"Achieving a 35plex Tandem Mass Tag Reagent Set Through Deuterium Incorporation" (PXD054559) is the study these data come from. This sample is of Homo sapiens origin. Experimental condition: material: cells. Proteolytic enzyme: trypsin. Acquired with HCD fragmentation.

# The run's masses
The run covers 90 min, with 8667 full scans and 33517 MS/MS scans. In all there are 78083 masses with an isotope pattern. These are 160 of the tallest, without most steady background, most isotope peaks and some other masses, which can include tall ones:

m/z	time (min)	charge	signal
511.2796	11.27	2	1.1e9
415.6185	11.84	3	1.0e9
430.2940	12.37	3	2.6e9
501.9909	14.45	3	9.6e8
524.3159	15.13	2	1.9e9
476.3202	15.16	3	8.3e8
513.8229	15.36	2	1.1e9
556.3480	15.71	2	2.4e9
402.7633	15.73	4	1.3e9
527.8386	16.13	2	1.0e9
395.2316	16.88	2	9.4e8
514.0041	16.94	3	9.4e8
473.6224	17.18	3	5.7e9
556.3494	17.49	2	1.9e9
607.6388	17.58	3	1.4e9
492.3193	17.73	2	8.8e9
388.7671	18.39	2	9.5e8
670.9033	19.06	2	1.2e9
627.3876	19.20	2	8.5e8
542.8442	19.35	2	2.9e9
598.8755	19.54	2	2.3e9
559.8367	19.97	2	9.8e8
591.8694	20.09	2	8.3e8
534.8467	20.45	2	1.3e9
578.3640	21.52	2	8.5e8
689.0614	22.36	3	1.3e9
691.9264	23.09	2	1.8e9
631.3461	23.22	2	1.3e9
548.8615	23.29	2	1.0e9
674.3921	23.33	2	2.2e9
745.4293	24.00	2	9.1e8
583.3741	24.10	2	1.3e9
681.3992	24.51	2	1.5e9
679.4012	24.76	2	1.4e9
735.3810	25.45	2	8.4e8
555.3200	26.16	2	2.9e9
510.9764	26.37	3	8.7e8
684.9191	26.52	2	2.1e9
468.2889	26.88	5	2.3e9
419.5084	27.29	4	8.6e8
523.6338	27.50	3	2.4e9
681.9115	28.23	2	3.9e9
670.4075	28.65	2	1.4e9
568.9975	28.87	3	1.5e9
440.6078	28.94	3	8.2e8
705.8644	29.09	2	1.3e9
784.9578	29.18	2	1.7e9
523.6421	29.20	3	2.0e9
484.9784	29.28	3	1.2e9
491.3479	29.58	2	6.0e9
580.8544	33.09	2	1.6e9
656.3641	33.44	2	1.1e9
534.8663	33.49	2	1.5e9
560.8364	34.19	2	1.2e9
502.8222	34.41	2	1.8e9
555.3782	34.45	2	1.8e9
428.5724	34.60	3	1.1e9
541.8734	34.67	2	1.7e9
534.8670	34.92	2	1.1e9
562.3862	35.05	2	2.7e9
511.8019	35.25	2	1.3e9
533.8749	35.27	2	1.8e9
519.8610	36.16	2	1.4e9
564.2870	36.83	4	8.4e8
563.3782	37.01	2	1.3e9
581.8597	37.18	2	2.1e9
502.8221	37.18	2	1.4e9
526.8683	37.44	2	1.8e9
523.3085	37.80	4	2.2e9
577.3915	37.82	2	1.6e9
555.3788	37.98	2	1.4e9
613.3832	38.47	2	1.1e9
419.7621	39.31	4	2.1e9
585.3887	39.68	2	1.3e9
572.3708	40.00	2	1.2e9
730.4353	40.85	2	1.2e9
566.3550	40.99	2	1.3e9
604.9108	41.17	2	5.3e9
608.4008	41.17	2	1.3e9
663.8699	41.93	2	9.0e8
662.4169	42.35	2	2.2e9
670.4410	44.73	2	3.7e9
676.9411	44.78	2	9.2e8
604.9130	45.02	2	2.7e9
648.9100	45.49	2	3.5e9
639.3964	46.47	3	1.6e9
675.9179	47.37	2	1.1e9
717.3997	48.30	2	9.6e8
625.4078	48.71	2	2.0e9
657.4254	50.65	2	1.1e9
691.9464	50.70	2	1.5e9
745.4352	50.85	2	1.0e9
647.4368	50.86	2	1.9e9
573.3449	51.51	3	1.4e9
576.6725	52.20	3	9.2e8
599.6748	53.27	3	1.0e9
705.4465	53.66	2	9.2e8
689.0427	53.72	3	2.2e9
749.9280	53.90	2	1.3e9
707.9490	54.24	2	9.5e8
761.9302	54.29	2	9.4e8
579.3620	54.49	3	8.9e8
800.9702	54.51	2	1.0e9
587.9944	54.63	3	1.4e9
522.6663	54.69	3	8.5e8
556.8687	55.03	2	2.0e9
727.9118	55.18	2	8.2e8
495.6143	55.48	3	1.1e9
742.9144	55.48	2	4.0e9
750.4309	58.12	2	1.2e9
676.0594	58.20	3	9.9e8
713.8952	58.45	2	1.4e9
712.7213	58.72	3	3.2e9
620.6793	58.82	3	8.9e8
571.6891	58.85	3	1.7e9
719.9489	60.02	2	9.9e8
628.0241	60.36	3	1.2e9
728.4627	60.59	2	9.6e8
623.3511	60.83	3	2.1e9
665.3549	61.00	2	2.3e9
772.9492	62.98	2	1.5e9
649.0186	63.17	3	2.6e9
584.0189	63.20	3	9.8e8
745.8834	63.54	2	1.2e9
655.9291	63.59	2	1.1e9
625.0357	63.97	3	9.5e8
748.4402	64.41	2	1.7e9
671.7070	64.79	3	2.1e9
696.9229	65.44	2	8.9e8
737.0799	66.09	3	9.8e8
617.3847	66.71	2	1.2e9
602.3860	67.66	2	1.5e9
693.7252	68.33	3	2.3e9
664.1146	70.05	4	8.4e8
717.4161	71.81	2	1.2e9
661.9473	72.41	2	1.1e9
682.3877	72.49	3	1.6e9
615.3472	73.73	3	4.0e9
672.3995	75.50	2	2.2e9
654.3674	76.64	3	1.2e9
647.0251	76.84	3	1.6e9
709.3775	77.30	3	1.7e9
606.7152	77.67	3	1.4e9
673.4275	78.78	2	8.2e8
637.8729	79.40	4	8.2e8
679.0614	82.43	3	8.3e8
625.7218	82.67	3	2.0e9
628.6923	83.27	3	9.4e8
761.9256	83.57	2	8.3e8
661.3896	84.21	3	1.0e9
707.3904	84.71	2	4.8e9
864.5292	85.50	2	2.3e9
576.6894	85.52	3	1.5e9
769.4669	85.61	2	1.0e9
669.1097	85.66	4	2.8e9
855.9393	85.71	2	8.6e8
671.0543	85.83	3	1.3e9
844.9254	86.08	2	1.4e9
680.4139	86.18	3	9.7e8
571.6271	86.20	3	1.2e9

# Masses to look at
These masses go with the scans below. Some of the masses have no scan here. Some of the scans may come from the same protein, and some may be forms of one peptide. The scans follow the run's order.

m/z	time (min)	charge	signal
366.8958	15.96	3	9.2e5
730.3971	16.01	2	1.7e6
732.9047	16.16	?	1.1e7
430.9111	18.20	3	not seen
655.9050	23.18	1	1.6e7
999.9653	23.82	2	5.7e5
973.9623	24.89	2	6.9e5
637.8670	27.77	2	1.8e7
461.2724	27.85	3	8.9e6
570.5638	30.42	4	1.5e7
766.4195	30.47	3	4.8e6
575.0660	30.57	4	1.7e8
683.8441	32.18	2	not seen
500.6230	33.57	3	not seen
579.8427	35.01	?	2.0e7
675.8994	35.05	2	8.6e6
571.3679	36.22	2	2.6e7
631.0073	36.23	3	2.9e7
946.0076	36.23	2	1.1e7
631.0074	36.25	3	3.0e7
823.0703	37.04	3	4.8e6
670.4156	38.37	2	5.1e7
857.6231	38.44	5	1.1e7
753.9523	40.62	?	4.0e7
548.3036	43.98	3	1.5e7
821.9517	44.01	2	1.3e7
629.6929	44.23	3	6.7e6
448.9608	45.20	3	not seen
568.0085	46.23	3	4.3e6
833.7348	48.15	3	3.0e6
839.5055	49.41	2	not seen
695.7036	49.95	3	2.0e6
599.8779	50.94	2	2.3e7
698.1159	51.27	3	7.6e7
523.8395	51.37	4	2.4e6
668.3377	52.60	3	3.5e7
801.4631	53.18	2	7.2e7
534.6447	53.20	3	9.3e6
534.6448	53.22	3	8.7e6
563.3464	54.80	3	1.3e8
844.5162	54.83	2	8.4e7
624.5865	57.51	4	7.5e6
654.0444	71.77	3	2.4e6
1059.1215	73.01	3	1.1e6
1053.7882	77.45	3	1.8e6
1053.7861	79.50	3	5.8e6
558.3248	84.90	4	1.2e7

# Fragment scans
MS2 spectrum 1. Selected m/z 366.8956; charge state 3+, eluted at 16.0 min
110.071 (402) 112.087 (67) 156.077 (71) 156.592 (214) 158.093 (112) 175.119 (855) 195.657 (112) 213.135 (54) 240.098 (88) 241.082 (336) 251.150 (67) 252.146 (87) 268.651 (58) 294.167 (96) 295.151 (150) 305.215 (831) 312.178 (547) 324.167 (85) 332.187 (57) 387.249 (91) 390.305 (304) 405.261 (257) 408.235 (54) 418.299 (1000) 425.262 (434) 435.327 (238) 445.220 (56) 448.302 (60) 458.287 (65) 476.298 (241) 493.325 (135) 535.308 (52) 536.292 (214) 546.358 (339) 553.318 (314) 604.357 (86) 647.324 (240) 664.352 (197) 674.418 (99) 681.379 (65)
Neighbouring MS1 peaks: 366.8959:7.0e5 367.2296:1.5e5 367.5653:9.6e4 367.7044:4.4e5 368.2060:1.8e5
Matched peaks:
175.119 y1
312.178 y2
156.592 y2^2
425.262 y3
213.135 y3^2
553.318 y5
681.379 y6
418.299 b1
546.358 b2
674.418 b4
158.093 y1-NH3
294.167 y2-H2O
295.151 y2-NH3
408.235 y3-NH3
536.292 y5-NH3
268.651 y5-NH3^2
664.352 y6-NH3
390.305 a1
251.150 internal-LH
110.071 imm H
112.087 imm R-NH3
305.215 intact tag
Candidates: {"(tmtpro)-LQGALHR": "30%", "(tmtpro)-LQGAHLR": "25%"}
Two adjacent residues could be the other way round.

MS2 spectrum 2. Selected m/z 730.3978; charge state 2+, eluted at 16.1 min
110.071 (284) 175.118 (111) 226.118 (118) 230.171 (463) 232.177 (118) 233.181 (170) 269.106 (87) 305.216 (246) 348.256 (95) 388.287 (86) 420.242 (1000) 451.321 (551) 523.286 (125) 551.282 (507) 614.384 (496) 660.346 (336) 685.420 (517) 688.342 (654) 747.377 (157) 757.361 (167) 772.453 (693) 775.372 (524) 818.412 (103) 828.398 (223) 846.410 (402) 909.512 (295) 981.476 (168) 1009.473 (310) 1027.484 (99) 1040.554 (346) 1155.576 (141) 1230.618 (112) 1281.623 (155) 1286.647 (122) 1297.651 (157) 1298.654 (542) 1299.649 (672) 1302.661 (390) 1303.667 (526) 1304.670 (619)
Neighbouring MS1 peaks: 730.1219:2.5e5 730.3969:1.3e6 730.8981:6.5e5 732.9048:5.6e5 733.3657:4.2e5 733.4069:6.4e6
Matched peaks:
451.321 y1
614.384 y2
685.420 y3
772.453 y4
909.512 y5
1040.554 y6
420.242 b1
551.282 b2
688.342 b3
775.372 b4
846.410 b5
1009.473 b6
757.361 b4-H2O
828.398 b5-H2O
523.286 a2
660.346 a3
747.377 a4
818.412 a5
981.476 a6
269.106 internal-MH
110.071 imm H
305.216 intact tag
Candidates: {"(tmtpro)-DMHSAYK(tmtpro)": "99%"}
Source protein: U1 small nuclear ribonucleoprotein 70 kDa (SNRNP70, P08621)

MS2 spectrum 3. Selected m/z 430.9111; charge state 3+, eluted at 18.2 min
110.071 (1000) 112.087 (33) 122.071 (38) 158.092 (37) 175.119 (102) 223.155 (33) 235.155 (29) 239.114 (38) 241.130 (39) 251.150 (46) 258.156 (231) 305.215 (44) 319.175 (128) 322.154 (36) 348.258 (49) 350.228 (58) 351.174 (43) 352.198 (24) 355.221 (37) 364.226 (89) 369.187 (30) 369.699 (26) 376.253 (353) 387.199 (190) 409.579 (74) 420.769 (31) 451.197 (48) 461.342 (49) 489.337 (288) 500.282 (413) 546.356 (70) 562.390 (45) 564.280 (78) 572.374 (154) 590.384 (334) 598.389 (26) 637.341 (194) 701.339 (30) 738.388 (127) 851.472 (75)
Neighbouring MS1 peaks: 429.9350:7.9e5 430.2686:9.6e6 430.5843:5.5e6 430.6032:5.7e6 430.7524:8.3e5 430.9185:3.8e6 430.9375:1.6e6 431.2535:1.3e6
Matched peaks:
175.119 y1
322.154 y2
451.197 y3
564.280 y4
701.339 y5
351.174 y5^2
376.253 b1
489.337 b2
590.384 b3
364.226 b4^2
420.769 b5^2
158.092 y1-NH3
258.156 y2-CH4SO
387.199 y3-CH4SO
500.282 y4-CH4SO
637.341 y5-CH4SO
319.175 y5-CH4SO^2
738.388 y6-CH4SO
851.472 y7-CH4SO
572.374 b3-H2O
355.221 b4-H2O^2
348.258 a1
461.342 a2
562.390 a3
409.579 prec-CH4SO^3
223.155 internal-HL-CO
239.114 internal-TH
251.150 internal-HL
352.198 internal-LTH
110.071 imm H
112.087 imm R-NH3
305.215 intact tag
Candidates: {"(tmtpro)-ALTHLEM(ox)R": "99%"}
Source protein: Metastasis-associated protein MTA2 (MTA2, O94776)

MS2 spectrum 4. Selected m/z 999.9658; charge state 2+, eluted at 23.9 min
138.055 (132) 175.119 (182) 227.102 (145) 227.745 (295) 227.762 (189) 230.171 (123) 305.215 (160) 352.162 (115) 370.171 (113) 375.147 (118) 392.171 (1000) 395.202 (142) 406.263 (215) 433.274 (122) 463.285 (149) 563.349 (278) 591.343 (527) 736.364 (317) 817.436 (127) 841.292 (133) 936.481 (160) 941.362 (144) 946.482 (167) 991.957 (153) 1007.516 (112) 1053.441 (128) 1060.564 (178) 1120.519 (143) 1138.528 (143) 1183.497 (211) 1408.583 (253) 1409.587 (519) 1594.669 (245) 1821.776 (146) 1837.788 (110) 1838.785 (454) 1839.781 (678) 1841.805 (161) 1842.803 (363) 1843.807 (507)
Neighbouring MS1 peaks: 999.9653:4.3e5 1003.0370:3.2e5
Matched peaks:
175.119 y1
392.171 y3
841.292 y7
1053.441 y9
1408.583 y12
406.263 b1
463.285 b2
591.343 b3
817.436 b5
946.482 b6
375.147 y3-NH3
563.349 a3
305.215 intact tag
Candidates: {"(tmtpro)-TGQPEELVSC(cam)SDC(cam)GR": "99%"}
Source protein: Zinc finger protein ubi-d4 (DPF2, Q92785)

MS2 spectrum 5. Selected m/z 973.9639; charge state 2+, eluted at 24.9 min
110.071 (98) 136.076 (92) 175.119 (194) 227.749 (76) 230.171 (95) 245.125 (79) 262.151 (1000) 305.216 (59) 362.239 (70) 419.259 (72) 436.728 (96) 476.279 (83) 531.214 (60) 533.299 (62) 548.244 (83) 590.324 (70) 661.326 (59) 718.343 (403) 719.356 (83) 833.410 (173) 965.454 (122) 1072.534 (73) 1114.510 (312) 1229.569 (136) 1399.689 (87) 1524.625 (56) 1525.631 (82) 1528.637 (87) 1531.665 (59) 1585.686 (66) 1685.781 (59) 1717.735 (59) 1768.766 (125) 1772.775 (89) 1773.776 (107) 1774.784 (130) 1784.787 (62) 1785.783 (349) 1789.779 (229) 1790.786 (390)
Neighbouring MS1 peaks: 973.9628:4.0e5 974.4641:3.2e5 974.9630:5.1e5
Matched peaks:
175.119 y1
262.151 y2
548.244 y5
661.326 y6
718.343 y7
1114.510 y11
1528.637 y16
1585.686 y17
362.239 b1
419.259 b2
476.279 b3
533.299 b4
590.324 b5
833.410 b7
1229.569 b11
1399.689 b13
1685.781 b16
1772.775 b17
245.125 y2-NH3
531.214 y5-NH3
965.454 prec-NH3^2
305.216 intact tag
1773.776 b17 13C
1774.784 b17 13C2
Candidates: {"(tmtpro)-GGGGGQDN(-nh3)GLEGLGNDSR": "70%"}
Source protein: U1 small nuclear ribonucleoprotein 70 kDa (SNRNP70, P08621), if the peptide is right

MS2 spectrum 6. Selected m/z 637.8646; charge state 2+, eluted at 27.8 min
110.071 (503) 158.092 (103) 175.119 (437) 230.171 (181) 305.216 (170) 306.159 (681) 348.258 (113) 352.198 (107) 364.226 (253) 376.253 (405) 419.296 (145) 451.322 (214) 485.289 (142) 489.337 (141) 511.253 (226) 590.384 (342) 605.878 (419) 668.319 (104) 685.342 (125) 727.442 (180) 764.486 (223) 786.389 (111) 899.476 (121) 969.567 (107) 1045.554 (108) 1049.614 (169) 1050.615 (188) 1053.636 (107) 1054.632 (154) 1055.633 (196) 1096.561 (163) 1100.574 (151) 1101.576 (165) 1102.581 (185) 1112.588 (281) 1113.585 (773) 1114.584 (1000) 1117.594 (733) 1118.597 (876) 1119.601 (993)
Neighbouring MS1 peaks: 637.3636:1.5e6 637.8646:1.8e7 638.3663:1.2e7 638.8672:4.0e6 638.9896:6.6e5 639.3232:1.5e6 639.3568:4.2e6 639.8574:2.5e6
Compared with scan 3, this peptide measures about 16.00 Da lighter. The peaks in common include scan 3's b1, b2, b3, b4^2 and y1. Moved by the same mass: that scan's y2 to 306.159, y5 to 685.342.
Matched peaks:
175.119 y1
306.159 y2
685.342 y5
786.389 y6
899.476 y7
376.253 b1
489.337 b2
590.384 b3
727.442 b4
364.226 b4^2
969.567 b6
485.289 b6^2
158.092 y1-NH3
668.319 y5-NH3
348.258 a1
352.198 internal-LTH
110.071 imm H
305.216 intact tag
Candidates: {"(tmtpro)-ALTHLEMR": "99%"}
Source protein: Metastasis-associated protein MTA2 (MTA2, O94776)

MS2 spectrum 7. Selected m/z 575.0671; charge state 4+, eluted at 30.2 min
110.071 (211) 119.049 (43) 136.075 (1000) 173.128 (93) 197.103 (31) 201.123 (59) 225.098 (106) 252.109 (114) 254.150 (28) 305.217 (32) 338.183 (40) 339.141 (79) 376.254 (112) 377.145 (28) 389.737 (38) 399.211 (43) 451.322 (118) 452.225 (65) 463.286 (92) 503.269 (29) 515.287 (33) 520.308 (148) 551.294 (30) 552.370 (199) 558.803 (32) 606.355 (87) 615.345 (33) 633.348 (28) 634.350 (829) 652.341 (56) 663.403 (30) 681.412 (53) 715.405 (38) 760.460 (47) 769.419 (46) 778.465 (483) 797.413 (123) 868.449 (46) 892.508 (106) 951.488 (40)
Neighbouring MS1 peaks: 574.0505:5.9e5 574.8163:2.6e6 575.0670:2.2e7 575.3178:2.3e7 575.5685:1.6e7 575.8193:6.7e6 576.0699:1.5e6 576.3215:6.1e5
Matched peaks:
451.322 y1
552.370 y2
681.412 y3
778.465 y4
389.737 y4^2
892.508 y5
515.287 y6^2
558.803 y7^2
615.345 y8^2
715.405 y10^2
376.254 b1
463.286 b2
520.308 b3
634.350 b4
797.413 b5
868.449 b6
663.403 y3-H2O
760.460 y4-H2O
951.488 b7-H2O
606.355 a4
769.419 a5
173.128 internal-TV-CO
197.103 internal-SH-CO
201.123 internal-TV
225.098 internal-SH
252.109 internal-HN
338.183 internal-ISH
339.141 internal-SHN
452.225 internal-ISHN
110.071 imm H
136.075 imm Y
305.217 intact tag
Candidates: {"(tmtpro)-ASGNYATVISHNPETK(tmtpro)": "99%"}
Source protein: Large ribosomal subunit protein uL2 (RPL8, P62917)

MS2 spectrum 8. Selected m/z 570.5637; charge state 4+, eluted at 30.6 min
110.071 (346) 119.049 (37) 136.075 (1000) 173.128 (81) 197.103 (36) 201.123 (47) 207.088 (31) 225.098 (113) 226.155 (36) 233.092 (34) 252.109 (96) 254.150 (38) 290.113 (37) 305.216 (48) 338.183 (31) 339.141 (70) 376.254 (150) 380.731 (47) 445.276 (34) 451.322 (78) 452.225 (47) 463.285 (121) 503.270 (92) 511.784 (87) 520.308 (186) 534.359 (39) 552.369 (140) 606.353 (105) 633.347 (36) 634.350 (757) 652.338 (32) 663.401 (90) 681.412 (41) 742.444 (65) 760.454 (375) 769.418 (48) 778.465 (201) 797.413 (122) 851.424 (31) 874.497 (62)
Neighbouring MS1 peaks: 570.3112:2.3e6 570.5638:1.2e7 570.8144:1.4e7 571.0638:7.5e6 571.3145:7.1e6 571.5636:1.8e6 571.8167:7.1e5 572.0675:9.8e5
Matched peaks: -
Candidates: not identified

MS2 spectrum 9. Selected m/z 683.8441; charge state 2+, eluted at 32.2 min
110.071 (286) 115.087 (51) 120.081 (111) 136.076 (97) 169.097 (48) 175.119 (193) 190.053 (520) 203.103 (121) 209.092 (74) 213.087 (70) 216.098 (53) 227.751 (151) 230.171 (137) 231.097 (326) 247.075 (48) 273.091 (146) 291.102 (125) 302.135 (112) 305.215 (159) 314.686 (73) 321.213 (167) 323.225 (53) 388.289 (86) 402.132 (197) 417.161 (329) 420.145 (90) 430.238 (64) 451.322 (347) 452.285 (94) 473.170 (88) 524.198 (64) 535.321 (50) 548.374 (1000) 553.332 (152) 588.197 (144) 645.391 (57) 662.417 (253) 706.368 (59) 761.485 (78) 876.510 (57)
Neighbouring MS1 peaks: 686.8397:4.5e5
Matched peaks:
451.322 y1
548.374 y2
662.417 y3
761.485 y4
876.510 y5
190.053 b1
291.102 b2
420.145 b3
645.391 y3-NH3
273.091 b2-H2O
402.132 b3-H2O
473.170 b4-H2O
588.197 b5-H2O
203.103 internal-TE-CO
213.087 internal-TE-H2O
231.097 internal-TE
302.135 internal-TEA
417.161 internal-TEAD
305.215 intact tag
Candidates: {"(ac)-M(ox)TEADVNPK(tmtpro)": "99%"}
Source protein: NHP2-like protein 1 (SNU13, P55769)

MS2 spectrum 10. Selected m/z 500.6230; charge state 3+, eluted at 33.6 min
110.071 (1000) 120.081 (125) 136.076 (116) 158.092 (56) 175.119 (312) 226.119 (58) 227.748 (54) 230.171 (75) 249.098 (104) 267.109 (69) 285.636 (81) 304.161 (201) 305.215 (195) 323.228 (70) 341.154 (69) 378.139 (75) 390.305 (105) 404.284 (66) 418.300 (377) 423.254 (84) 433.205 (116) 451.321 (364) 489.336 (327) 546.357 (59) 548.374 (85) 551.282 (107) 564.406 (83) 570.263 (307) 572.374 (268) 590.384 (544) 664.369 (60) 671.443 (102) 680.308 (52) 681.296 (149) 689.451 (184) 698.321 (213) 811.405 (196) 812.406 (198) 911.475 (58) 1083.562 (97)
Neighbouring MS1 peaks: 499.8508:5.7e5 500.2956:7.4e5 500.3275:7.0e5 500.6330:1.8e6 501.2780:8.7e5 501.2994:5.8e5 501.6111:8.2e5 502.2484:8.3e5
Matched peaks:
175.119 y1
304.161 y2
433.205 y3
570.263 y4
285.636 y4^2
698.321 y5
811.405 y6
418.300 b1
489.336 b2
590.384 b3
689.451 b4
158.092 y1-NH3
680.308 y5-H2O
681.296 y5-NH3
341.154 y5-NH3^2
572.374 b3-H2O
671.443 b4-H2O
390.305 a1
249.098 internal-HE-H2O
267.109 internal-HE
110.071 imm H
305.215 intact tag
812.406 y6 13C
Candidates: {"(tmtpro)-IATVLQHEER": "99%"}
Source protein: GATOR1 complex protein NPRL3 (NPRL3, Q12980)

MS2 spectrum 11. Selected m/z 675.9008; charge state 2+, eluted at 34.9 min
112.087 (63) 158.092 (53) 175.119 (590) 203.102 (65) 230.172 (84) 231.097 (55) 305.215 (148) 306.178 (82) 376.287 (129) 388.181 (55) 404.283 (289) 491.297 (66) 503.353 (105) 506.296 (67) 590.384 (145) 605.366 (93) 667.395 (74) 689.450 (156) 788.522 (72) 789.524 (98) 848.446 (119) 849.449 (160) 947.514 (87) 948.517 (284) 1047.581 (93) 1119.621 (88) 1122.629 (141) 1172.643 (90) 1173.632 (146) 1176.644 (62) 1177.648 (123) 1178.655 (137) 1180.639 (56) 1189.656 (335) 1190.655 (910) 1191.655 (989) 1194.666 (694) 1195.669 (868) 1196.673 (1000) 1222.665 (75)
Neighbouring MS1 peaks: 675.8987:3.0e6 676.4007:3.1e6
Matched peaks:
175.119 y1
848.446 y8
947.514 y9
404.283 b1
503.353 b2
590.384 b3
689.450 b4
788.522 b5
158.092 y1-NH3
388.181 y3-NH3
376.287 a1
112.087 imm R-NH3
305.215 intact tag
Candidates: {"(tmtpro)-VVSVVSATER": "99%"}
Source protein: AT-rich interactive domain-containing protein 4A (ARID4A, P29374)

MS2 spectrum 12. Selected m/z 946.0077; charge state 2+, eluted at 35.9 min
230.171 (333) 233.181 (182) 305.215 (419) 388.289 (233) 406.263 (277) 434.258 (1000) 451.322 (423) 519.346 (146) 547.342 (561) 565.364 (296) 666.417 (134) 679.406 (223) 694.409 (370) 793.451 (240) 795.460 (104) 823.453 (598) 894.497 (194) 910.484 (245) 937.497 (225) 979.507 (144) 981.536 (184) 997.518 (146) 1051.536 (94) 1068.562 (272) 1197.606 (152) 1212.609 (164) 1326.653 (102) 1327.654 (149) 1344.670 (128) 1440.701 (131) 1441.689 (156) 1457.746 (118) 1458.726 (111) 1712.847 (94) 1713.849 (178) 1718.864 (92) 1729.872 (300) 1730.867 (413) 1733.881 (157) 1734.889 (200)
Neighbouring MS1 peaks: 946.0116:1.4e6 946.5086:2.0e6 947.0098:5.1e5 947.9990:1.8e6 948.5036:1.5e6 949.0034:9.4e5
Matched peaks:
451.322 y1
565.364 y2
679.406 y3
793.451 y4
894.497 y5
981.536 y6
1068.562 y7
1197.606 y8
1344.670 y9
1457.746 y10
434.258 b1
547.342 b2
694.409 b3
823.453 b4
910.484 b5
997.518 b6
1212.609 b8
1326.653 b9
1440.701 b10
1051.536 y7-NH3
1327.654 y9-NH3
979.507 b6-H2O
406.263 a1
519.346 a2
666.417 a3
795.460 a4
937.497 prec-NH3^2
305.215 intact tag
Candidates: {"(tmtpro)-ELFESSTNNNK(tmtpro)": "99%"}
Source protein: Unconventional myosin-VI (MYO6, Q9UM54)

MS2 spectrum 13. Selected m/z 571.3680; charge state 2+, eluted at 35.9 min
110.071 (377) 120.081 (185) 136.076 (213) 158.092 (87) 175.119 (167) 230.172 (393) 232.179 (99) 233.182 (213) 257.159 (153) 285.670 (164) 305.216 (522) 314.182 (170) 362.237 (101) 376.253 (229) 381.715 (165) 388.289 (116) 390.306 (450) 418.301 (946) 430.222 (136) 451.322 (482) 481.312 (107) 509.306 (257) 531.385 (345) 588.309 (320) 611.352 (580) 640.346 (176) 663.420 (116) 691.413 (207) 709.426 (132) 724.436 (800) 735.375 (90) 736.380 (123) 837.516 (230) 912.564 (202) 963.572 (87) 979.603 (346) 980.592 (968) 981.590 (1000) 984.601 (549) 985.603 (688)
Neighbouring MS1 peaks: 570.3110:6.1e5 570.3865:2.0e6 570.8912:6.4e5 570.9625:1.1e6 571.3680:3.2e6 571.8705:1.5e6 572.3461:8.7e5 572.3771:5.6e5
Matched peaks: -
Candidates: not identified

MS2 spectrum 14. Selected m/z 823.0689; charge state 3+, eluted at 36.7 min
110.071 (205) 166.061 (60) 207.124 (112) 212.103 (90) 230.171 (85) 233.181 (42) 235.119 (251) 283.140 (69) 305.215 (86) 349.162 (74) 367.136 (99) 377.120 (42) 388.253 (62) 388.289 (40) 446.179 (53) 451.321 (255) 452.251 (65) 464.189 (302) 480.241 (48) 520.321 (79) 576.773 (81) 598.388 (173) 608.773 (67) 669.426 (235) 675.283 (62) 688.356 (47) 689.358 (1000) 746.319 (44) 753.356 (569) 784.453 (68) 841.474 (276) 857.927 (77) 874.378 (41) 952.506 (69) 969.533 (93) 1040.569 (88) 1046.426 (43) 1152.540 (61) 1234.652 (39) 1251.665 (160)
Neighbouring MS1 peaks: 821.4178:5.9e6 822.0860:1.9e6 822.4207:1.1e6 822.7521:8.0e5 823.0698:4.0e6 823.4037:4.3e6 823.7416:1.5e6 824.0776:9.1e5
Matched peaks:
451.321 y1
598.388 y2
669.426 y3
784.453 y4
841.474 y5
969.533 y6
1040.569 y7
1251.665 y9
857.927 y13^2
452.251 b1
753.356 b3
608.773 b7^2
952.506 y6-NH3
689.358 b3-CH4SO
1152.540 b7-CH4SO
207.124 internal-PH-CO
212.103 internal-PN
235.119 internal-PH
283.140 internal-PNA
349.162 internal-PHN
367.136 internal-HND
464.189 internal-DPHN
675.283 internal-PHNDPN
110.071 imm H
305.215 intact tag
Candidates: {"(tmtpro)-M(ox)WDPHNDPNAQGDAFK(tmtpro)": "99%"}
Source protein: U1 small nuclear ribonucleoprotein 70 kDa (SNRNP70, P08621)

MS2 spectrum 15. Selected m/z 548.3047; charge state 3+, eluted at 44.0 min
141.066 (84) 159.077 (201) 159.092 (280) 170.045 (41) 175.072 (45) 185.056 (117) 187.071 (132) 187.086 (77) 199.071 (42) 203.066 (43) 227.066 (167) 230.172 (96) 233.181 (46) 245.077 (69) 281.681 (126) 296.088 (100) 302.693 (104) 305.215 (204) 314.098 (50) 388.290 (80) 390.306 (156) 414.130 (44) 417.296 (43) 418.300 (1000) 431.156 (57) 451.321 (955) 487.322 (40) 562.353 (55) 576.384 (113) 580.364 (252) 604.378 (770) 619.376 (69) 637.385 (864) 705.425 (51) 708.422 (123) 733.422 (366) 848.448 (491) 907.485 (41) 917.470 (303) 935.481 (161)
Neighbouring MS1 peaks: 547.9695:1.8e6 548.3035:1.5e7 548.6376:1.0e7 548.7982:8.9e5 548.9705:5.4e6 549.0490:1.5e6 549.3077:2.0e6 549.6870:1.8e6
Matched peaks:
451.321 y1
580.364 y2
637.385 y3
708.422 y4
418.300 b1
604.378 b2
733.422 b3
848.448 b4
935.481 b5
562.353 y2-H2O
281.681 y2-H2O^2
619.376 y3-H2O
917.470 b5-H2O
390.306 a1
576.384 a2
705.425 a3
907.485 a5
141.066 internal-SA-H2O
159.077 internal-SA
175.072 internal-DS-CO
185.056 internal-DS-H2O
187.071 internal-GE
203.066 internal-DS
227.066 internal-ED-H2O
245.077 internal-ED
431.156 internal-WED
159.092 imm W
305.215 intact tag
Candidates: {"(tmtpro)-LWEDSAGEK(tmtpro)": "99%"}
Source protein: Protein polybromo-1 (PBRM1, Q86U86)

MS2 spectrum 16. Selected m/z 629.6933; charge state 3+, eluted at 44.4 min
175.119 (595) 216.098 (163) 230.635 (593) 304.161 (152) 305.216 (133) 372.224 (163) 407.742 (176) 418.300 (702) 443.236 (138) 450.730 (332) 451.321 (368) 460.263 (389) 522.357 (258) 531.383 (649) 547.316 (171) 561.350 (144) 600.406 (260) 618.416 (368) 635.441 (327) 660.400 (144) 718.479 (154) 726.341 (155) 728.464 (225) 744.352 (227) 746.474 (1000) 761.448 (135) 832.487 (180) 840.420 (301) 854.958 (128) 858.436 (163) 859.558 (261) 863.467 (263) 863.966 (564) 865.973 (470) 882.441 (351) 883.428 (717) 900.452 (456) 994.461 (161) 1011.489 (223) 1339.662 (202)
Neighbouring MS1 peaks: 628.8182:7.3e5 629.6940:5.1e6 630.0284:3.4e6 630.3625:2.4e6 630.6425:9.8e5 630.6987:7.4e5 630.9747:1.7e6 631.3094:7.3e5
Matched peaks:
175.119 y1
304.161 y2
460.263 y3
230.635 y3^2
900.452 y7
450.730 y7^2
418.300 b1
531.383 b2
618.416 b3
746.474 b4
859.558 b5
443.236 y3-NH3
882.441 y7-H2O
883.428 y7-NH3
1011.489 y8-NH3
1339.662 y11-NH3
600.406 b3-H2O
728.464 b4-H2O
718.479 a4
216.098 internal-SQ
726.341 internal-PEVDRE
305.216 intact tag
Candidates: {"(tmtpro)-LISQIQPEVDRER": "99%"}
Source protein: Lymphoid-specific helicase (HELLS, Q9NRZ9)

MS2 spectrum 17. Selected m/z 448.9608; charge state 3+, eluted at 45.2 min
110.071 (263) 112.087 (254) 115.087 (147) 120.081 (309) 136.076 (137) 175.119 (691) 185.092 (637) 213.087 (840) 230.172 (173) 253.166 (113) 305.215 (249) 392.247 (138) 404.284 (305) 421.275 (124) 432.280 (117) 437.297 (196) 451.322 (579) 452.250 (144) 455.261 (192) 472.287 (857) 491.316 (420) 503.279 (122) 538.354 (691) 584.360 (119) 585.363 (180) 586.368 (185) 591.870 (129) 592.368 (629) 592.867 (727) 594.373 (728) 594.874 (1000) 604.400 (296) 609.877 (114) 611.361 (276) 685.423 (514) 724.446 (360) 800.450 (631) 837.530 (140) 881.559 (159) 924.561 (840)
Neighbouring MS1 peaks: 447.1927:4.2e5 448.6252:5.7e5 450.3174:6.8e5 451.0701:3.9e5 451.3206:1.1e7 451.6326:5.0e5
Matched peaks:
175.119 y1
472.287 y4
404.284 b1
491.316 b2
604.400 b3
437.297 b5^2
455.261 y4-NH3
611.361 y5-NH3
724.446 y6-NH3
837.530 y7-NH3
924.561 y8-NH3
112.087 imm R-NH3
305.215 intact tag
Candidates: {"(tmtpro)-VSLLRPLSR": "99%"}
Source protein: Chondroitin sulfate glucuronyltransferase (CHPF2, Q9P2E5)

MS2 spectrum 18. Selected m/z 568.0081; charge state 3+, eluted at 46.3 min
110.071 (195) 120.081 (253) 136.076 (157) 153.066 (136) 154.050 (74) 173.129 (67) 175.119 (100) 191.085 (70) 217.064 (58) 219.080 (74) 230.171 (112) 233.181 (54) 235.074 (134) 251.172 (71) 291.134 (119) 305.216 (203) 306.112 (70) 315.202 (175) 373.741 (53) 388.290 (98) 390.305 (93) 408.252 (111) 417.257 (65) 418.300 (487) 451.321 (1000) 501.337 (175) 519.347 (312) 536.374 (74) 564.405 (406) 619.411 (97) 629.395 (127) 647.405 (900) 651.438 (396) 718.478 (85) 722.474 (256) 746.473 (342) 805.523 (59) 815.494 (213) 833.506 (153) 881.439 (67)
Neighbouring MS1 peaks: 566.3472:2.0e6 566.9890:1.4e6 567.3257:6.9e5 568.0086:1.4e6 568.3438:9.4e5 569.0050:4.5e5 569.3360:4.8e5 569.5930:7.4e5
Matched peaks:
451.321 y1
564.405 y2
651.438 y3
722.474 y4
418.300 b1
519.347 b2
647.405 b3
746.473 b4
833.506 b5
501.337 b2-H2O
629.395 b3-H2O
815.494 b5-H2O
390.305 a1
619.411 a3
718.478 a4
191.085 internal-M(ox)A-CO
217.064 internal-SM(ox)-H2O
219.080 internal-M(ox)A
235.074 internal-SM(ox)
306.112 internal-SM(ox)A
305.216 intact tag
Candidates: {"(tmtpro)-ITQVSM(ox)ASLK(tmtpro)": "99%"}
Source protein: Exocyst complex component 2 (EXOC2, Q96KP1)

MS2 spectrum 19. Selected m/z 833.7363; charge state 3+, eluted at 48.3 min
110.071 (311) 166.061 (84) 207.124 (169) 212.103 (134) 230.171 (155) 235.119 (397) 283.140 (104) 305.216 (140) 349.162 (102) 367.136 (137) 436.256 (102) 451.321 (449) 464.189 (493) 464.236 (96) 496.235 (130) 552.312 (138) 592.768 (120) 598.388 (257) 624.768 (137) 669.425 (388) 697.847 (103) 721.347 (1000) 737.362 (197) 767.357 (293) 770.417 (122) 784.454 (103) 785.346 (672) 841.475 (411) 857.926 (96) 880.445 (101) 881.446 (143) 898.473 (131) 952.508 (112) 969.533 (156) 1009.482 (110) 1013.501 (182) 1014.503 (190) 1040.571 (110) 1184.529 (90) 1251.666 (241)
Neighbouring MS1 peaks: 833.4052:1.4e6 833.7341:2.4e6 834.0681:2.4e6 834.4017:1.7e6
Against scan 14, the neutral mass is about 32.00 Da heavier. Recurring here: that scan's y2, y3, y4, y5, y6, y7, y9 and y13^2. Shifted by that mass, divided by the ion's charge: scan 14's b3 to 785.346, b7^2 to 624.768.
Matched peaks:
451.321 y1
598.388 y2
669.425 y3
784.454 y4
841.475 y5
969.533 y6
1040.571 y7
1251.666 y9
857.926 y13^2
785.346 b3
624.768 b7^2
952.508 y6-NH3
721.347 b3-CH4SO
1184.529 b7-CH4SO
207.124 internal-PH-CO
212.103 internal-PN
235.119 internal-PH
283.140 internal-PNA
349.162 internal-PHN
367.136 internal-HND
464.189 internal-DPHN
110.071 imm H
305.216 intact tag
Candidates: {"(tmtpro)-M(ox)W(diox)DPHNDPNAQGDAFK(tmtpro)": "90%"}
Source protein: U1 small nuclear ribonucleoprotein 70 kDa (SNRNP70, P08621)

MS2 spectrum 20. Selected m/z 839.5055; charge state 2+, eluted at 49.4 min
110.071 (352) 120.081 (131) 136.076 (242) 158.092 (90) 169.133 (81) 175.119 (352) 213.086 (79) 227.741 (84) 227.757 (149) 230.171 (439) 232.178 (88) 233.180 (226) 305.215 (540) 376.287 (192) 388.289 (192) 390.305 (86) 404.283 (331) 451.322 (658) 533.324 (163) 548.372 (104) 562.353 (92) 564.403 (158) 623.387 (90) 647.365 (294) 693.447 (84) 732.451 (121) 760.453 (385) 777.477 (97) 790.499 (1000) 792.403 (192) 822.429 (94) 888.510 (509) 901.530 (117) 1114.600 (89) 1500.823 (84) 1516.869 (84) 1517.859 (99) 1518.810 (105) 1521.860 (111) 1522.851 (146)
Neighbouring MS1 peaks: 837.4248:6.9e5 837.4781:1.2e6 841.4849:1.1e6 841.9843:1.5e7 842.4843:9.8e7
Matched peaks:
451.322 y1
564.403 y2
693.447 y3
790.499 y4
404.283 b1
533.324 b2
647.365 b3
760.453 b4
888.510 b5
1114.600 b7
901.530 y5-NH3
376.287 a1
732.451 a4
305.215 intact tag
Candidates: {"(tmtpro)-VENLQPEIK(tmtpro)": "99%"}
Source protein: Cytochrome c oxidase assembly protein COX18, mitochondrial (COX18, Q8N8Q8)

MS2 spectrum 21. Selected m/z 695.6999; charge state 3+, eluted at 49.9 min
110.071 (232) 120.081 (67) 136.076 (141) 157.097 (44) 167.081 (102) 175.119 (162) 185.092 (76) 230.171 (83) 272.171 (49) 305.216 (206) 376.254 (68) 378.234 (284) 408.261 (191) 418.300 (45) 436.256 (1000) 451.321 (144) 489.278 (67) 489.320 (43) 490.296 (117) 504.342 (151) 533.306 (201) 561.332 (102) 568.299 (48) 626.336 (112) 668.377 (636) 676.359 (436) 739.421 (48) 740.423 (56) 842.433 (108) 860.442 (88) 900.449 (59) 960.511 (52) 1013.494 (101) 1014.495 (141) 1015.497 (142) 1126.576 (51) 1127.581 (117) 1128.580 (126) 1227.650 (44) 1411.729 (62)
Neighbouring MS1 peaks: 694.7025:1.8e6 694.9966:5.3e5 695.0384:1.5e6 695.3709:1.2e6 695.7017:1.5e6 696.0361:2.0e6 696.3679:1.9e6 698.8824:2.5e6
Matched peaks:
175.119 y1
489.278 y4
626.336 y5
739.421 y6
1013.494 y8
1126.576 y9
376.254 b1
490.296 b2
561.332 b3
676.359 b4
860.442 b6
842.433 b6-H2O
110.071 imm H
305.216 intact tag
Candidates: {"(tmtpro)-ANADPSVINC(cam)LHNLSR": "99%"}
Source protein: GATOR1 complex protein NPRL3 (NPRL3, Q12980)

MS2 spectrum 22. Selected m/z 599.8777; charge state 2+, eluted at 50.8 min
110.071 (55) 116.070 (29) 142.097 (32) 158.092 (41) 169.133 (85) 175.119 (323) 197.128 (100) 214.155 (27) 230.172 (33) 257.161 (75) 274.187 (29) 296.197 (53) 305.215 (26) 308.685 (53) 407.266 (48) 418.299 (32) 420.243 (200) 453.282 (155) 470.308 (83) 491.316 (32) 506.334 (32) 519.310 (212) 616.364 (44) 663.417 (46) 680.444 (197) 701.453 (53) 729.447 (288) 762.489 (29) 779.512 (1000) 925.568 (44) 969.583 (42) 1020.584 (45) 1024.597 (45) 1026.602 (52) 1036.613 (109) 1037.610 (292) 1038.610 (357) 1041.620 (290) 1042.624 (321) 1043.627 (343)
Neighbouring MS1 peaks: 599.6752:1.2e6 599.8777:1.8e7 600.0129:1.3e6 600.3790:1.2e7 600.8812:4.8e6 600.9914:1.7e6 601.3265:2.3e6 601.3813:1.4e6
Matched peaks:
175.119 y1
274.187 y2
470.308 y4
680.444 y6
779.512 y7
420.243 b1
519.310 b2
616.364 b3
729.447 b4
925.568 b6
158.092 y1-NH3
257.161 y2-NH3
453.282 y4-NH3
663.417 y6-NH3
762.489 y7-NH3
491.316 a2
701.453 a4
169.133 internal-VP-CO
197.128 internal-VP
296.197 internal-PVV
407.266 internal-VPLP
506.334 internal-PLPVV
305.215 intact tag
Candidates: {"(tmtpro)-DVPLPVVR": "99%"}
Source protein: Protein polybromo-1 (PBRM1, Q86U86)

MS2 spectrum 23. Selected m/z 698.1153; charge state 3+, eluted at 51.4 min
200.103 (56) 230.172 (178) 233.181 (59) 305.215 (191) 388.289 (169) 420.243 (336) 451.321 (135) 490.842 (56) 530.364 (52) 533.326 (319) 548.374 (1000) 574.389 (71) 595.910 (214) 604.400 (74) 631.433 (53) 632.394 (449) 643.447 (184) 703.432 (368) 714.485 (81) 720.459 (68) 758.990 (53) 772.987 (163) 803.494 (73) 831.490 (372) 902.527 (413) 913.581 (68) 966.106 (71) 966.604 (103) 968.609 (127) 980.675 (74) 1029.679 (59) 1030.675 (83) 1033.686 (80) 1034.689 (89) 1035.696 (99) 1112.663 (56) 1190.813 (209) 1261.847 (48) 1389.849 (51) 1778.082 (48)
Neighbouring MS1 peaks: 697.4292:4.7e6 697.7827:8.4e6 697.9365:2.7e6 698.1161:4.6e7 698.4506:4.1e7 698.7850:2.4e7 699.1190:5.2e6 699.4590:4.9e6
Matched peaks:
451.321 y1
548.374 y2
980.675 y3
490.842 y3^2
1190.813 y5
595.910 y5^2
1261.847 y6
631.433 y6^2
420.243 b1
533.326 b2
632.394 b3
703.432 b4
831.490 b5
902.527 b6
1112.663 b8
772.987 b9^2
530.364 y2-H2O
604.400 a3
803.494 a5
200.103 internal-AQ
643.447 internal-PLK(tmtpro)
714.485 internal-APLK(tmtpro)
305.215 intact tag
Candidates: {"(tmtpro)-DLVAQAPLK(tmtpro)PK(tmtpro)": "99%"}
Source protein: Metastasis-associated protein MTA2 (MTA2, O94776)

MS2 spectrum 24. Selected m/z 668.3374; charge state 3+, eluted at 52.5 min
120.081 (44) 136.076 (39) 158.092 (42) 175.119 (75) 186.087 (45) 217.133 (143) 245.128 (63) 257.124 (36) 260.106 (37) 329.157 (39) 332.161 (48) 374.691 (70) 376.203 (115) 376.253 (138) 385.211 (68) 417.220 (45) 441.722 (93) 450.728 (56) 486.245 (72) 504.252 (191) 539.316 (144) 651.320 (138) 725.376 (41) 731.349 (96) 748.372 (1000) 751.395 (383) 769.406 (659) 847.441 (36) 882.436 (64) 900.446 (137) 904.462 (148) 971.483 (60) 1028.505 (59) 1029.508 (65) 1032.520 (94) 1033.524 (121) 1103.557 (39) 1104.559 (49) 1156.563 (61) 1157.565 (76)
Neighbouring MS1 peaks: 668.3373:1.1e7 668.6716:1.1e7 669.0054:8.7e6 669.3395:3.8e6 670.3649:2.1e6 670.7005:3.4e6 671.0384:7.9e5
Matched peaks:
175.119 y1
417.220 y4
504.252 y5
651.320 y6
748.372 y7
374.691 y7^2
847.441 y8
904.462 y9
1032.520 y11
1103.557 y12
376.253 b1
539.316 b2
769.406 b4
900.446 b5
971.483 b6
1028.505 b7
1156.563 b9
158.092 y1-NH3
329.157 y3-NH3
486.245 y5-H2O
731.349 y7-NH3
751.395 b4-H2O
882.436 b5-H2O
186.087 internal-AN
217.133 internal-PF-CO
245.128 internal-PF
257.124 internal-AGAG
260.106 internal-MAG
332.161 internal-PFS
120.081 imm F
136.076 imm Y
1029.508 b7 13C
1033.524 y11 13C
1104.559 y12 13C
1157.565 b9 13C
Candidates: {"(tmtpro)-AYETMAGAGVPFSANGR": "99%"}
Source protein: Metastasis-associated protein MTA2 (MTA2, O94776)

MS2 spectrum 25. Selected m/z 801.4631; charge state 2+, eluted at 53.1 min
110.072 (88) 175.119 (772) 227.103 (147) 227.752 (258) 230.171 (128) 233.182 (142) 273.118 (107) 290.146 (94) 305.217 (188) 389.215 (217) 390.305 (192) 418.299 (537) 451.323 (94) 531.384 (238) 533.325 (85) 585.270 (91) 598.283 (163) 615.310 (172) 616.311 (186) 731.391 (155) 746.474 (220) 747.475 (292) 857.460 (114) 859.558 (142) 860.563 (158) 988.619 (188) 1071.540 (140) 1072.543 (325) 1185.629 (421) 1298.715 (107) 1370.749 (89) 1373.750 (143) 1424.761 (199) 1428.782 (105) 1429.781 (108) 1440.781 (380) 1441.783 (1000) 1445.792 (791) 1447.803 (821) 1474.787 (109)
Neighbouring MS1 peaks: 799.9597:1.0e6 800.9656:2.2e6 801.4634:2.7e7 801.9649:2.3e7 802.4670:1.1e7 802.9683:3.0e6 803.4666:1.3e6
Compared with scan 16, this peptide measures about 285.15 Da lighter. Recurring here: scan 16's b1, b2, b4, b5 and y1. Moved by the same mass: that scan's y7 to 615.310 (y5 here).
Matched peaks:
175.119 y1
290.146 y2
389.215 y3
615.310 y5
1071.540 y9
418.299 b1
531.384 b2
746.474 b4
859.558 b5
273.118 y2-NH3
598.283 y5-NH3
390.305 a1
305.217 intact tag
Candidates: {"(tmtpro)-LISQIQPEVDR": "99%"}
Source protein: Lymphoid-specific helicase (HELLS, Q9NRZ9)

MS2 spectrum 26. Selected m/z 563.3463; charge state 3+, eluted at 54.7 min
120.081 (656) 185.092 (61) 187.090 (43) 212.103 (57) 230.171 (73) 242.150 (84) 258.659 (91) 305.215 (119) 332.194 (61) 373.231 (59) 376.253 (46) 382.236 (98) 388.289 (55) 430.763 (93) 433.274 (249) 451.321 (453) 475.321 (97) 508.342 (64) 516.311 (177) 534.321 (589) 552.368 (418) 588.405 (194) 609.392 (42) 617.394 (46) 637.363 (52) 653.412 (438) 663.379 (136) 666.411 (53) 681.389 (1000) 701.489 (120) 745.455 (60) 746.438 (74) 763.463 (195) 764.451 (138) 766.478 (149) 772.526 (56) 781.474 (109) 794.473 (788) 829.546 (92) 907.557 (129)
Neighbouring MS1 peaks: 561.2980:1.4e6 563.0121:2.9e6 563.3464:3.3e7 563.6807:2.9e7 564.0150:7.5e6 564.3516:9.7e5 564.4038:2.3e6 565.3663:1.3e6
Matched peaks:
451.321 y1
552.368 y2
653.412 y3
781.474 y4
433.274 b1
534.321 b2
681.389 b3
794.473 b4
907.557 b5
763.463 y4-H2O
764.451 y4-NH3
382.236 y4-H2O^2
516.311 b2-H2O
663.379 b3-H2O
766.478 a4
242.150 internal-LQ
120.081 imm F
305.215 intact tag
Candidates: {"(tmtpro)-QTFLLQTTK(tmtpro)": "99%"}
Source protein: Metastasis-associated protein MTA2 (MTA2, O94776)

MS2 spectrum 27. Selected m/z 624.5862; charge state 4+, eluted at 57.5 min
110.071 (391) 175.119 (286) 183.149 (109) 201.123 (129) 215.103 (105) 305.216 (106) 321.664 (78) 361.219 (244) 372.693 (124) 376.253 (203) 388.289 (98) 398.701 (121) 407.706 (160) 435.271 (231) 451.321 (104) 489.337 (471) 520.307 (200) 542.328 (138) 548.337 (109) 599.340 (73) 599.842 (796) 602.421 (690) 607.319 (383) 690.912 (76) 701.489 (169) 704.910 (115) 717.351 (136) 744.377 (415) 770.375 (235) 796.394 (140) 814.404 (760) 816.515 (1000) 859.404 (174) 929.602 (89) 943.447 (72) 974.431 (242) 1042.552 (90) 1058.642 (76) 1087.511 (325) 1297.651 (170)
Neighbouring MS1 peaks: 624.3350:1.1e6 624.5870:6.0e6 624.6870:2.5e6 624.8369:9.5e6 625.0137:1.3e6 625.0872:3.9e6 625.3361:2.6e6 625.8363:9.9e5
Matched peaks:
175.119 y1
435.271 y3
607.319 y5
744.377 y6
372.693 y6^2
859.404 y7
974.431 y8
1087.511 y9
1297.651 y11
376.253 b1
520.307 b3
542.328 b5^2
599.842 b6^2
704.910 b8^2
548.337 internal-K(tmtpro)D
110.071 imm H
305.216 intact tag
Candidates: {"(tmtpro)-AGSMK(tmtpro)DPLLDDHGDFIR": "99%"}
Source protein: Unconventional myosin-VI (MYO6, Q9UM54)

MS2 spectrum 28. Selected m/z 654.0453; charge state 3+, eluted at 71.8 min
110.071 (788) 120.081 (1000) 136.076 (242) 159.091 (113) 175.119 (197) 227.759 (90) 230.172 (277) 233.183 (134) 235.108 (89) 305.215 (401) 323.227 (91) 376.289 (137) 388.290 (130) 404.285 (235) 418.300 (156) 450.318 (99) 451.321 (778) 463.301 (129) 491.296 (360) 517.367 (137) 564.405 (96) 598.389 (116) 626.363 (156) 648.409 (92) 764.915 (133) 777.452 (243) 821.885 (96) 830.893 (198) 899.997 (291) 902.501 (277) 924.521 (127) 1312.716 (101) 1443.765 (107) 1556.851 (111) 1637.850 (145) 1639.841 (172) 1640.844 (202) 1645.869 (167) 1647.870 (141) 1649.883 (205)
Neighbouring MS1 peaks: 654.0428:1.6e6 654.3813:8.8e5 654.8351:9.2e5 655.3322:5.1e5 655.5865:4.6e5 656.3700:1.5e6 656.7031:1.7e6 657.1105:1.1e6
Matched peaks:
451.321 y1
1312.716 y8
1443.765 y9
1556.851 y10
404.285 b1
517.367 b2
648.409 b3
777.452 b4
924.521 b5
376.289 a1
120.081 imm F
305.215 intact tag
Candidates: {"(tmtpro)-VLMEFVENSRK(tmtpro)": "99%"}
Source protein: Choline transporter-like protein 1 (SLC44A1, Q8WWI5)

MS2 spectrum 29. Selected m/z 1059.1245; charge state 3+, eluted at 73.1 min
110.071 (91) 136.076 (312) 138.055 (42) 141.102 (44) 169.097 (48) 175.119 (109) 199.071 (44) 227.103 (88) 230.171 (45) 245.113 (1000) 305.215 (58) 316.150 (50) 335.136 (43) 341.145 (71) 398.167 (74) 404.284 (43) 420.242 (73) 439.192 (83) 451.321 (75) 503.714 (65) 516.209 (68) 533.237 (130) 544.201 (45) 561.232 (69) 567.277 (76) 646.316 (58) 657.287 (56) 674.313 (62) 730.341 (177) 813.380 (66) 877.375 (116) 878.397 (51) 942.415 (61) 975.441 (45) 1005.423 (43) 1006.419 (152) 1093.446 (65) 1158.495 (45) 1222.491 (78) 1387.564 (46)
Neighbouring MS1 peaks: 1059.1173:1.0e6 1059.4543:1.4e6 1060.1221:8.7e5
Matched peaks:
245.113 y2
316.150 y3
420.242 b1
567.277 b2
730.341 b3
877.375 b4
1006.419 b5
1093.446 b6
1222.491 b7
227.103 y2-H2O
813.380 b4-CH4SO
942.415 b5-CH4SO
1158.495 b7-CH4SO
1387.564 b10-CH4SO
141.102 internal-AP-CO
169.097 internal-AP
335.136 internal-NGY
341.145 internal-PEN
398.167 internal-PENG
561.232 internal-PENGY
674.313 internal-PENGYL
136.076 imm Y
305.215 intact tag
Candidates: {"(tmtpro)-DM(ox)YM(ox)ESEGGDGYLAPENGYLMEAAPE": "90%"}
Source protein: U1 small nuclear ribonucleoprotein 70 kDa (SNRNP70, P08621)

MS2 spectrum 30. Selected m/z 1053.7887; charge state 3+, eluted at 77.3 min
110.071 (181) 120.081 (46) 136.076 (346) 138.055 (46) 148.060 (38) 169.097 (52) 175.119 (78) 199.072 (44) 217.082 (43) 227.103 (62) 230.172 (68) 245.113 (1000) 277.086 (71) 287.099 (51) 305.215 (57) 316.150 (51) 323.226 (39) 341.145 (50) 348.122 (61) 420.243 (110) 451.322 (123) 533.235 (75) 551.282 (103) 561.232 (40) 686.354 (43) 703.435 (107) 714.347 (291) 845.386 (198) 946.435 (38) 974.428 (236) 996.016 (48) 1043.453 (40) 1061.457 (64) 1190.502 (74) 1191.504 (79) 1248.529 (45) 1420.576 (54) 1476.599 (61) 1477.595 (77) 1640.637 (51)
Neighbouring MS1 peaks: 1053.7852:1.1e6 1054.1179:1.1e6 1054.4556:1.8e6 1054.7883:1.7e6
Compared with scan 29, this peptide measures about 16.01 Da lighter. Shared peaks include that scan's b1, y2 and y3. Shifted by that mass: that scan's b2 to 551.282, b3 to 714.347.
Matched peaks:
148.060 y1
245.113 y2
316.150 y3
420.243 b1
551.282 b2
714.347 b3
845.386 b4
974.428 b5
1061.457 b6
1190.502 b7
1476.599 b11
227.103 y2-H2O
1043.453 b6-H2O
686.354 a3
946.435 a5
169.097 internal-AP
199.072 internal-ES-H2O
217.082 internal-ES
277.086 internal-M(ox)E
287.099 internal-GGDG
341.145 internal-PEN
348.122 internal-MES
561.232 internal-PENGY
136.076 imm Y
305.215 intact tag
1191.504 b7 13C
1477.595 b11 13C
Candidates: {"(tmtpro)-DMYMESEGGDGYLAPENGYLM(ox)EAAPE": "90%"}
Source protein: U1 small nuclear ribonucleoprotein 70 kDa (SNRNP70, P08621)

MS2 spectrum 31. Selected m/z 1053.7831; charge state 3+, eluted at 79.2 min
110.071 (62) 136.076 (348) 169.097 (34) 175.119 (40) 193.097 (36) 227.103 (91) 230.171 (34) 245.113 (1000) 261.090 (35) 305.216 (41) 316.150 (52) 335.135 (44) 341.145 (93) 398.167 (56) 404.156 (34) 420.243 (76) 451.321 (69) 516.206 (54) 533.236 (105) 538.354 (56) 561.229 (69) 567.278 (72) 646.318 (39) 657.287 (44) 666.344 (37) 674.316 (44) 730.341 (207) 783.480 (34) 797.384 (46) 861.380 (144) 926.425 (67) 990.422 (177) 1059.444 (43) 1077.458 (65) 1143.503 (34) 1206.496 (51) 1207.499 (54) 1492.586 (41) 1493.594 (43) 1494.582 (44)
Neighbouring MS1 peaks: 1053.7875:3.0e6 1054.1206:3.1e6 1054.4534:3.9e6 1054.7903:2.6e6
The same precursor as scan 30, but 2 min later. A modification may sit on another residue here, which would move the fragments between the two sites. Recurring here: that scan's b1, y2 and y3.
Matched peaks:
245.113 y2
316.150 y3
420.243 b1
567.278 b2
730.341 b3
861.380 b4
990.422 b5
1077.458 b6
1206.496 b7
1492.586 b11
227.103 y2-H2O
666.344 b3-CH4SO
797.384 b4-CH4SO
926.425 b5-CH4SO
1059.444 b6-H2O
169.097 internal-AP
261.090 internal-ME
335.135 internal-NGY
341.145 internal-PEN
398.167 internal-PENG
561.229 internal-PENGY
674.316 internal-PENGYL
136.076 imm Y
305.216 intact tag
1207.499 b7 13C
1493.594 b11 13C
Candidates: {"(tmtpro)-DM(ox)YMESEGGDGYLAPENGYLMEAAPE": "90%"}
Source protein: U1 small nuclear ribonucleoprotein 70 kDa (SNRNP70, P08621)

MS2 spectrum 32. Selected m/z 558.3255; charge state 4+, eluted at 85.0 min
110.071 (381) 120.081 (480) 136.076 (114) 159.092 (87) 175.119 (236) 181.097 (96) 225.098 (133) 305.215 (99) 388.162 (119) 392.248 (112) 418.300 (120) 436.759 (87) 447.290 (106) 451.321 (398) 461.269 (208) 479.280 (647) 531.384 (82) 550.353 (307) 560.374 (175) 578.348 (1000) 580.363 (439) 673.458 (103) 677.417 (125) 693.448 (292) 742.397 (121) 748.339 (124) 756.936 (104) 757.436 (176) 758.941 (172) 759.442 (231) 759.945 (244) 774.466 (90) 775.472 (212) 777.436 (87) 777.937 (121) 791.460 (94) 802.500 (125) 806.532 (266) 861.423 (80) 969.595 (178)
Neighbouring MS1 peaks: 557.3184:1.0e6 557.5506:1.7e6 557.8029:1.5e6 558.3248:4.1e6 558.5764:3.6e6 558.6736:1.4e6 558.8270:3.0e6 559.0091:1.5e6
Matched peaks:
451.321 y1
580.363 y2
693.448 y3
806.532 y4
969.595 y5
777.436 y11^2
392.248 b1
479.280 b2
578.348 b3
677.417 b4
791.460 b6
461.269 b2-H2O
550.353 a3
225.098 internal-SH
388.162 internal-SHY
110.071 imm H
120.081 imm F
136.076 imm Y
305.215 intact tag
777.937 y11^2 13C
Candidates: {"(tmtpro)-SSVVGGFVSHYLLEK(tmtpro)": "99%"}
Source protein: Unconventional myosin-VI (MYO6, Q9UM54)

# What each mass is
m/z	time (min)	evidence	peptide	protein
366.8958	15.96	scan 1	(tmtpro)-LQGALHR (only a guess)	-
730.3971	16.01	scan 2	(tmtpro)-DMHSAYK(tmtpro)	SNRNP70
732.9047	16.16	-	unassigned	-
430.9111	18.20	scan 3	(tmtpro)-ALTHLEM(ox)R	MTA2
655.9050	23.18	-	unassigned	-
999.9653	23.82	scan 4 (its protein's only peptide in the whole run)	(tmtpro)-TGQPEELVSC(cam)SDC(cam)GR	DPF2 (rests on one peptide)
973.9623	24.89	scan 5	(tmtpro)-GGGGGQDN(-nh3)GLEGLGNDSR (uncertain)	SNRNP70, if the peptide is right
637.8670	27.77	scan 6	(tmtpro)-ALTHLEMR	MTA2
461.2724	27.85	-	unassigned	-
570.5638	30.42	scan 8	unassigned	-
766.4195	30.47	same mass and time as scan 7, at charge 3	(tmtpro)-ASGNYATVISHNPETK(tmtpro)	RPL8
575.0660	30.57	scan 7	(tmtpro)-ASGNYATVISHNPETK(tmtpro)	RPL8
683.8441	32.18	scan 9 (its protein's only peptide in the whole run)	(ac)-M(ox)TEADVNPK(tmtpro)	SNU13 (rests on one peptide)
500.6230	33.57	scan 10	(tmtpro)-IATVLQHEER	NPRL3
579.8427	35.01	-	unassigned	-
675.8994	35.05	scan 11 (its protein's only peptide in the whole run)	(tmtpro)-VVSVVSATER	ARID4A (rests on one peptide)
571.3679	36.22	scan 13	unassigned	-
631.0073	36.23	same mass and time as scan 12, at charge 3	(tmtpro)-ELFESSTNNNK(tmtpro)	MYO6
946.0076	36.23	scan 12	(tmtpro)-ELFESSTNNNK(tmtpro)	MYO6
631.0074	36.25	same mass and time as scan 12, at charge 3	(tmtpro)-ELFESSTNNNK(tmtpro)	MYO6
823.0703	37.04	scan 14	(tmtpro)-M(ox)WDPHNDPNAQGDAFK(tmtpro)	SNRNP70
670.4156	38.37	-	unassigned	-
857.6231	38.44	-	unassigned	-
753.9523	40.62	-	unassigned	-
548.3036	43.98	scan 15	(tmtpro)-LWEDSAGEK(tmtpro)	PBRM1
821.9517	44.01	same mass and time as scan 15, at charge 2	(tmtpro)-LWEDSAGEK(tmtpro)	PBRM1
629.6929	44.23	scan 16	(tmtpro)-LISQIQPEVDRER	HELLS
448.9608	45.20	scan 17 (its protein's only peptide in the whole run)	(tmtpro)-VSLLRPLSR	CHPF2 (rests on one peptide)
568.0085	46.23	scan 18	(tmtpro)-ITQVSM(ox)ASLK(tmtpro)	EXOC2
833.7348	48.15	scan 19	(tmtpro)-M(ox)W(diox)DPHNDPNAQGDAFK(tmtpro)	SNRNP70
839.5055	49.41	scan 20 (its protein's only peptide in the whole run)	(tmtpro)-VENLQPEIK(tmtpro)	COX18 (rests on one peptide)
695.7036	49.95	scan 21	(tmtpro)-ANADPSVINC(cam)LHNLSR	NPRL3
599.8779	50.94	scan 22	(tmtpro)-DVPLPVVR	PBRM1
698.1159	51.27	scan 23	(tmtpro)-DLVAQAPLK(tmtpro)PK(tmtpro)	MTA2
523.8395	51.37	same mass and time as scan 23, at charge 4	(tmtpro)-DLVAQAPLK(tmtpro)PK(tmtpro)	MTA2
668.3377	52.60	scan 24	(tmtpro)-AYETMAGAGVPFSANGR	MTA2
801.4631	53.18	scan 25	(tmtpro)-LISQIQPEVDR	HELLS
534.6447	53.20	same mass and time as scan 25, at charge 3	(tmtpro)-LISQIQPEVDR	HELLS
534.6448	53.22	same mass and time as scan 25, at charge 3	(tmtpro)-LISQIQPEVDR	HELLS
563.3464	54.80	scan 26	(tmtpro)-QTFLLQTTK(tmtpro)	MTA2
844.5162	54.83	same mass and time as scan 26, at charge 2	(tmtpro)-QTFLLQTTK(tmtpro)	MTA2
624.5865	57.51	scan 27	(tmtpro)-AGSMK(tmtpro)DPLLDDHGDFIR	MYO6
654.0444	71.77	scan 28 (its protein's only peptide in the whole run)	(tmtpro)-VLMEFVENSRK(tmtpro)	SLC44A1 (rests on one peptide)
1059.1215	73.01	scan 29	(tmtpro)-DM(ox)YM(ox)ESEGGDGYLAPENGYLMEAAPE	SNRNP70
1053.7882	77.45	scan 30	(tmtpro)-DMYMESEGGDGYLAPENGYLM(ox)EAAPE	SNRNP70
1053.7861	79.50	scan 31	(tmtpro)-DM(ox)YMESEGGDGYLAPENGYLMEAAPE	SNRNP70
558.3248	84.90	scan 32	(tmtpro)-SSVVGGFVSHYLLEK(tmtpro)	MYO6

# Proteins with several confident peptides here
- Scans 2, 14, 19, 29, 30 and 31: 3 peptides of U1 small nuclear ribonucleoprotein 70 kDa (SNRNP70, P08621). These scans cover residues 88-103, 156-162 and 412-437 of its 437 residues. Scan 5 may belong here too.
- Scans 3, 6, 23, 24 and 26: 4 peptides of Metastasis-associated protein MTA2 (MTA2, O94776). These scans cover residues 452-460, 523-533, 561-577 and 619-626 of its 668 residues.
- Scans 10 and 21: 2 peptides of GATOR1 complex protein NPRL3 (NPRL3, Q12980). These scans cover residues 132-147 and 149-158 of its 569 residues.
- Scans 12, 27 and 32: 3 peptides of Unconventional myosin-VI (MYO6, Q9UM54). These scans cover residues 218-232, 303-319 and 619-629 of its 1294 residues.
- Scans 15 and 22: 2 peptides of Protein polybromo-1 (PBRM1, Q86U86). These scans cover residues 983-991 and 1089-1096 of its 1689 residues.
- Scans 16 and 25: 2 peptides of Lymphoid-specific helicase (HELLS, Q9NRZ9). These scans cover residues 531-543 of its 838 residues.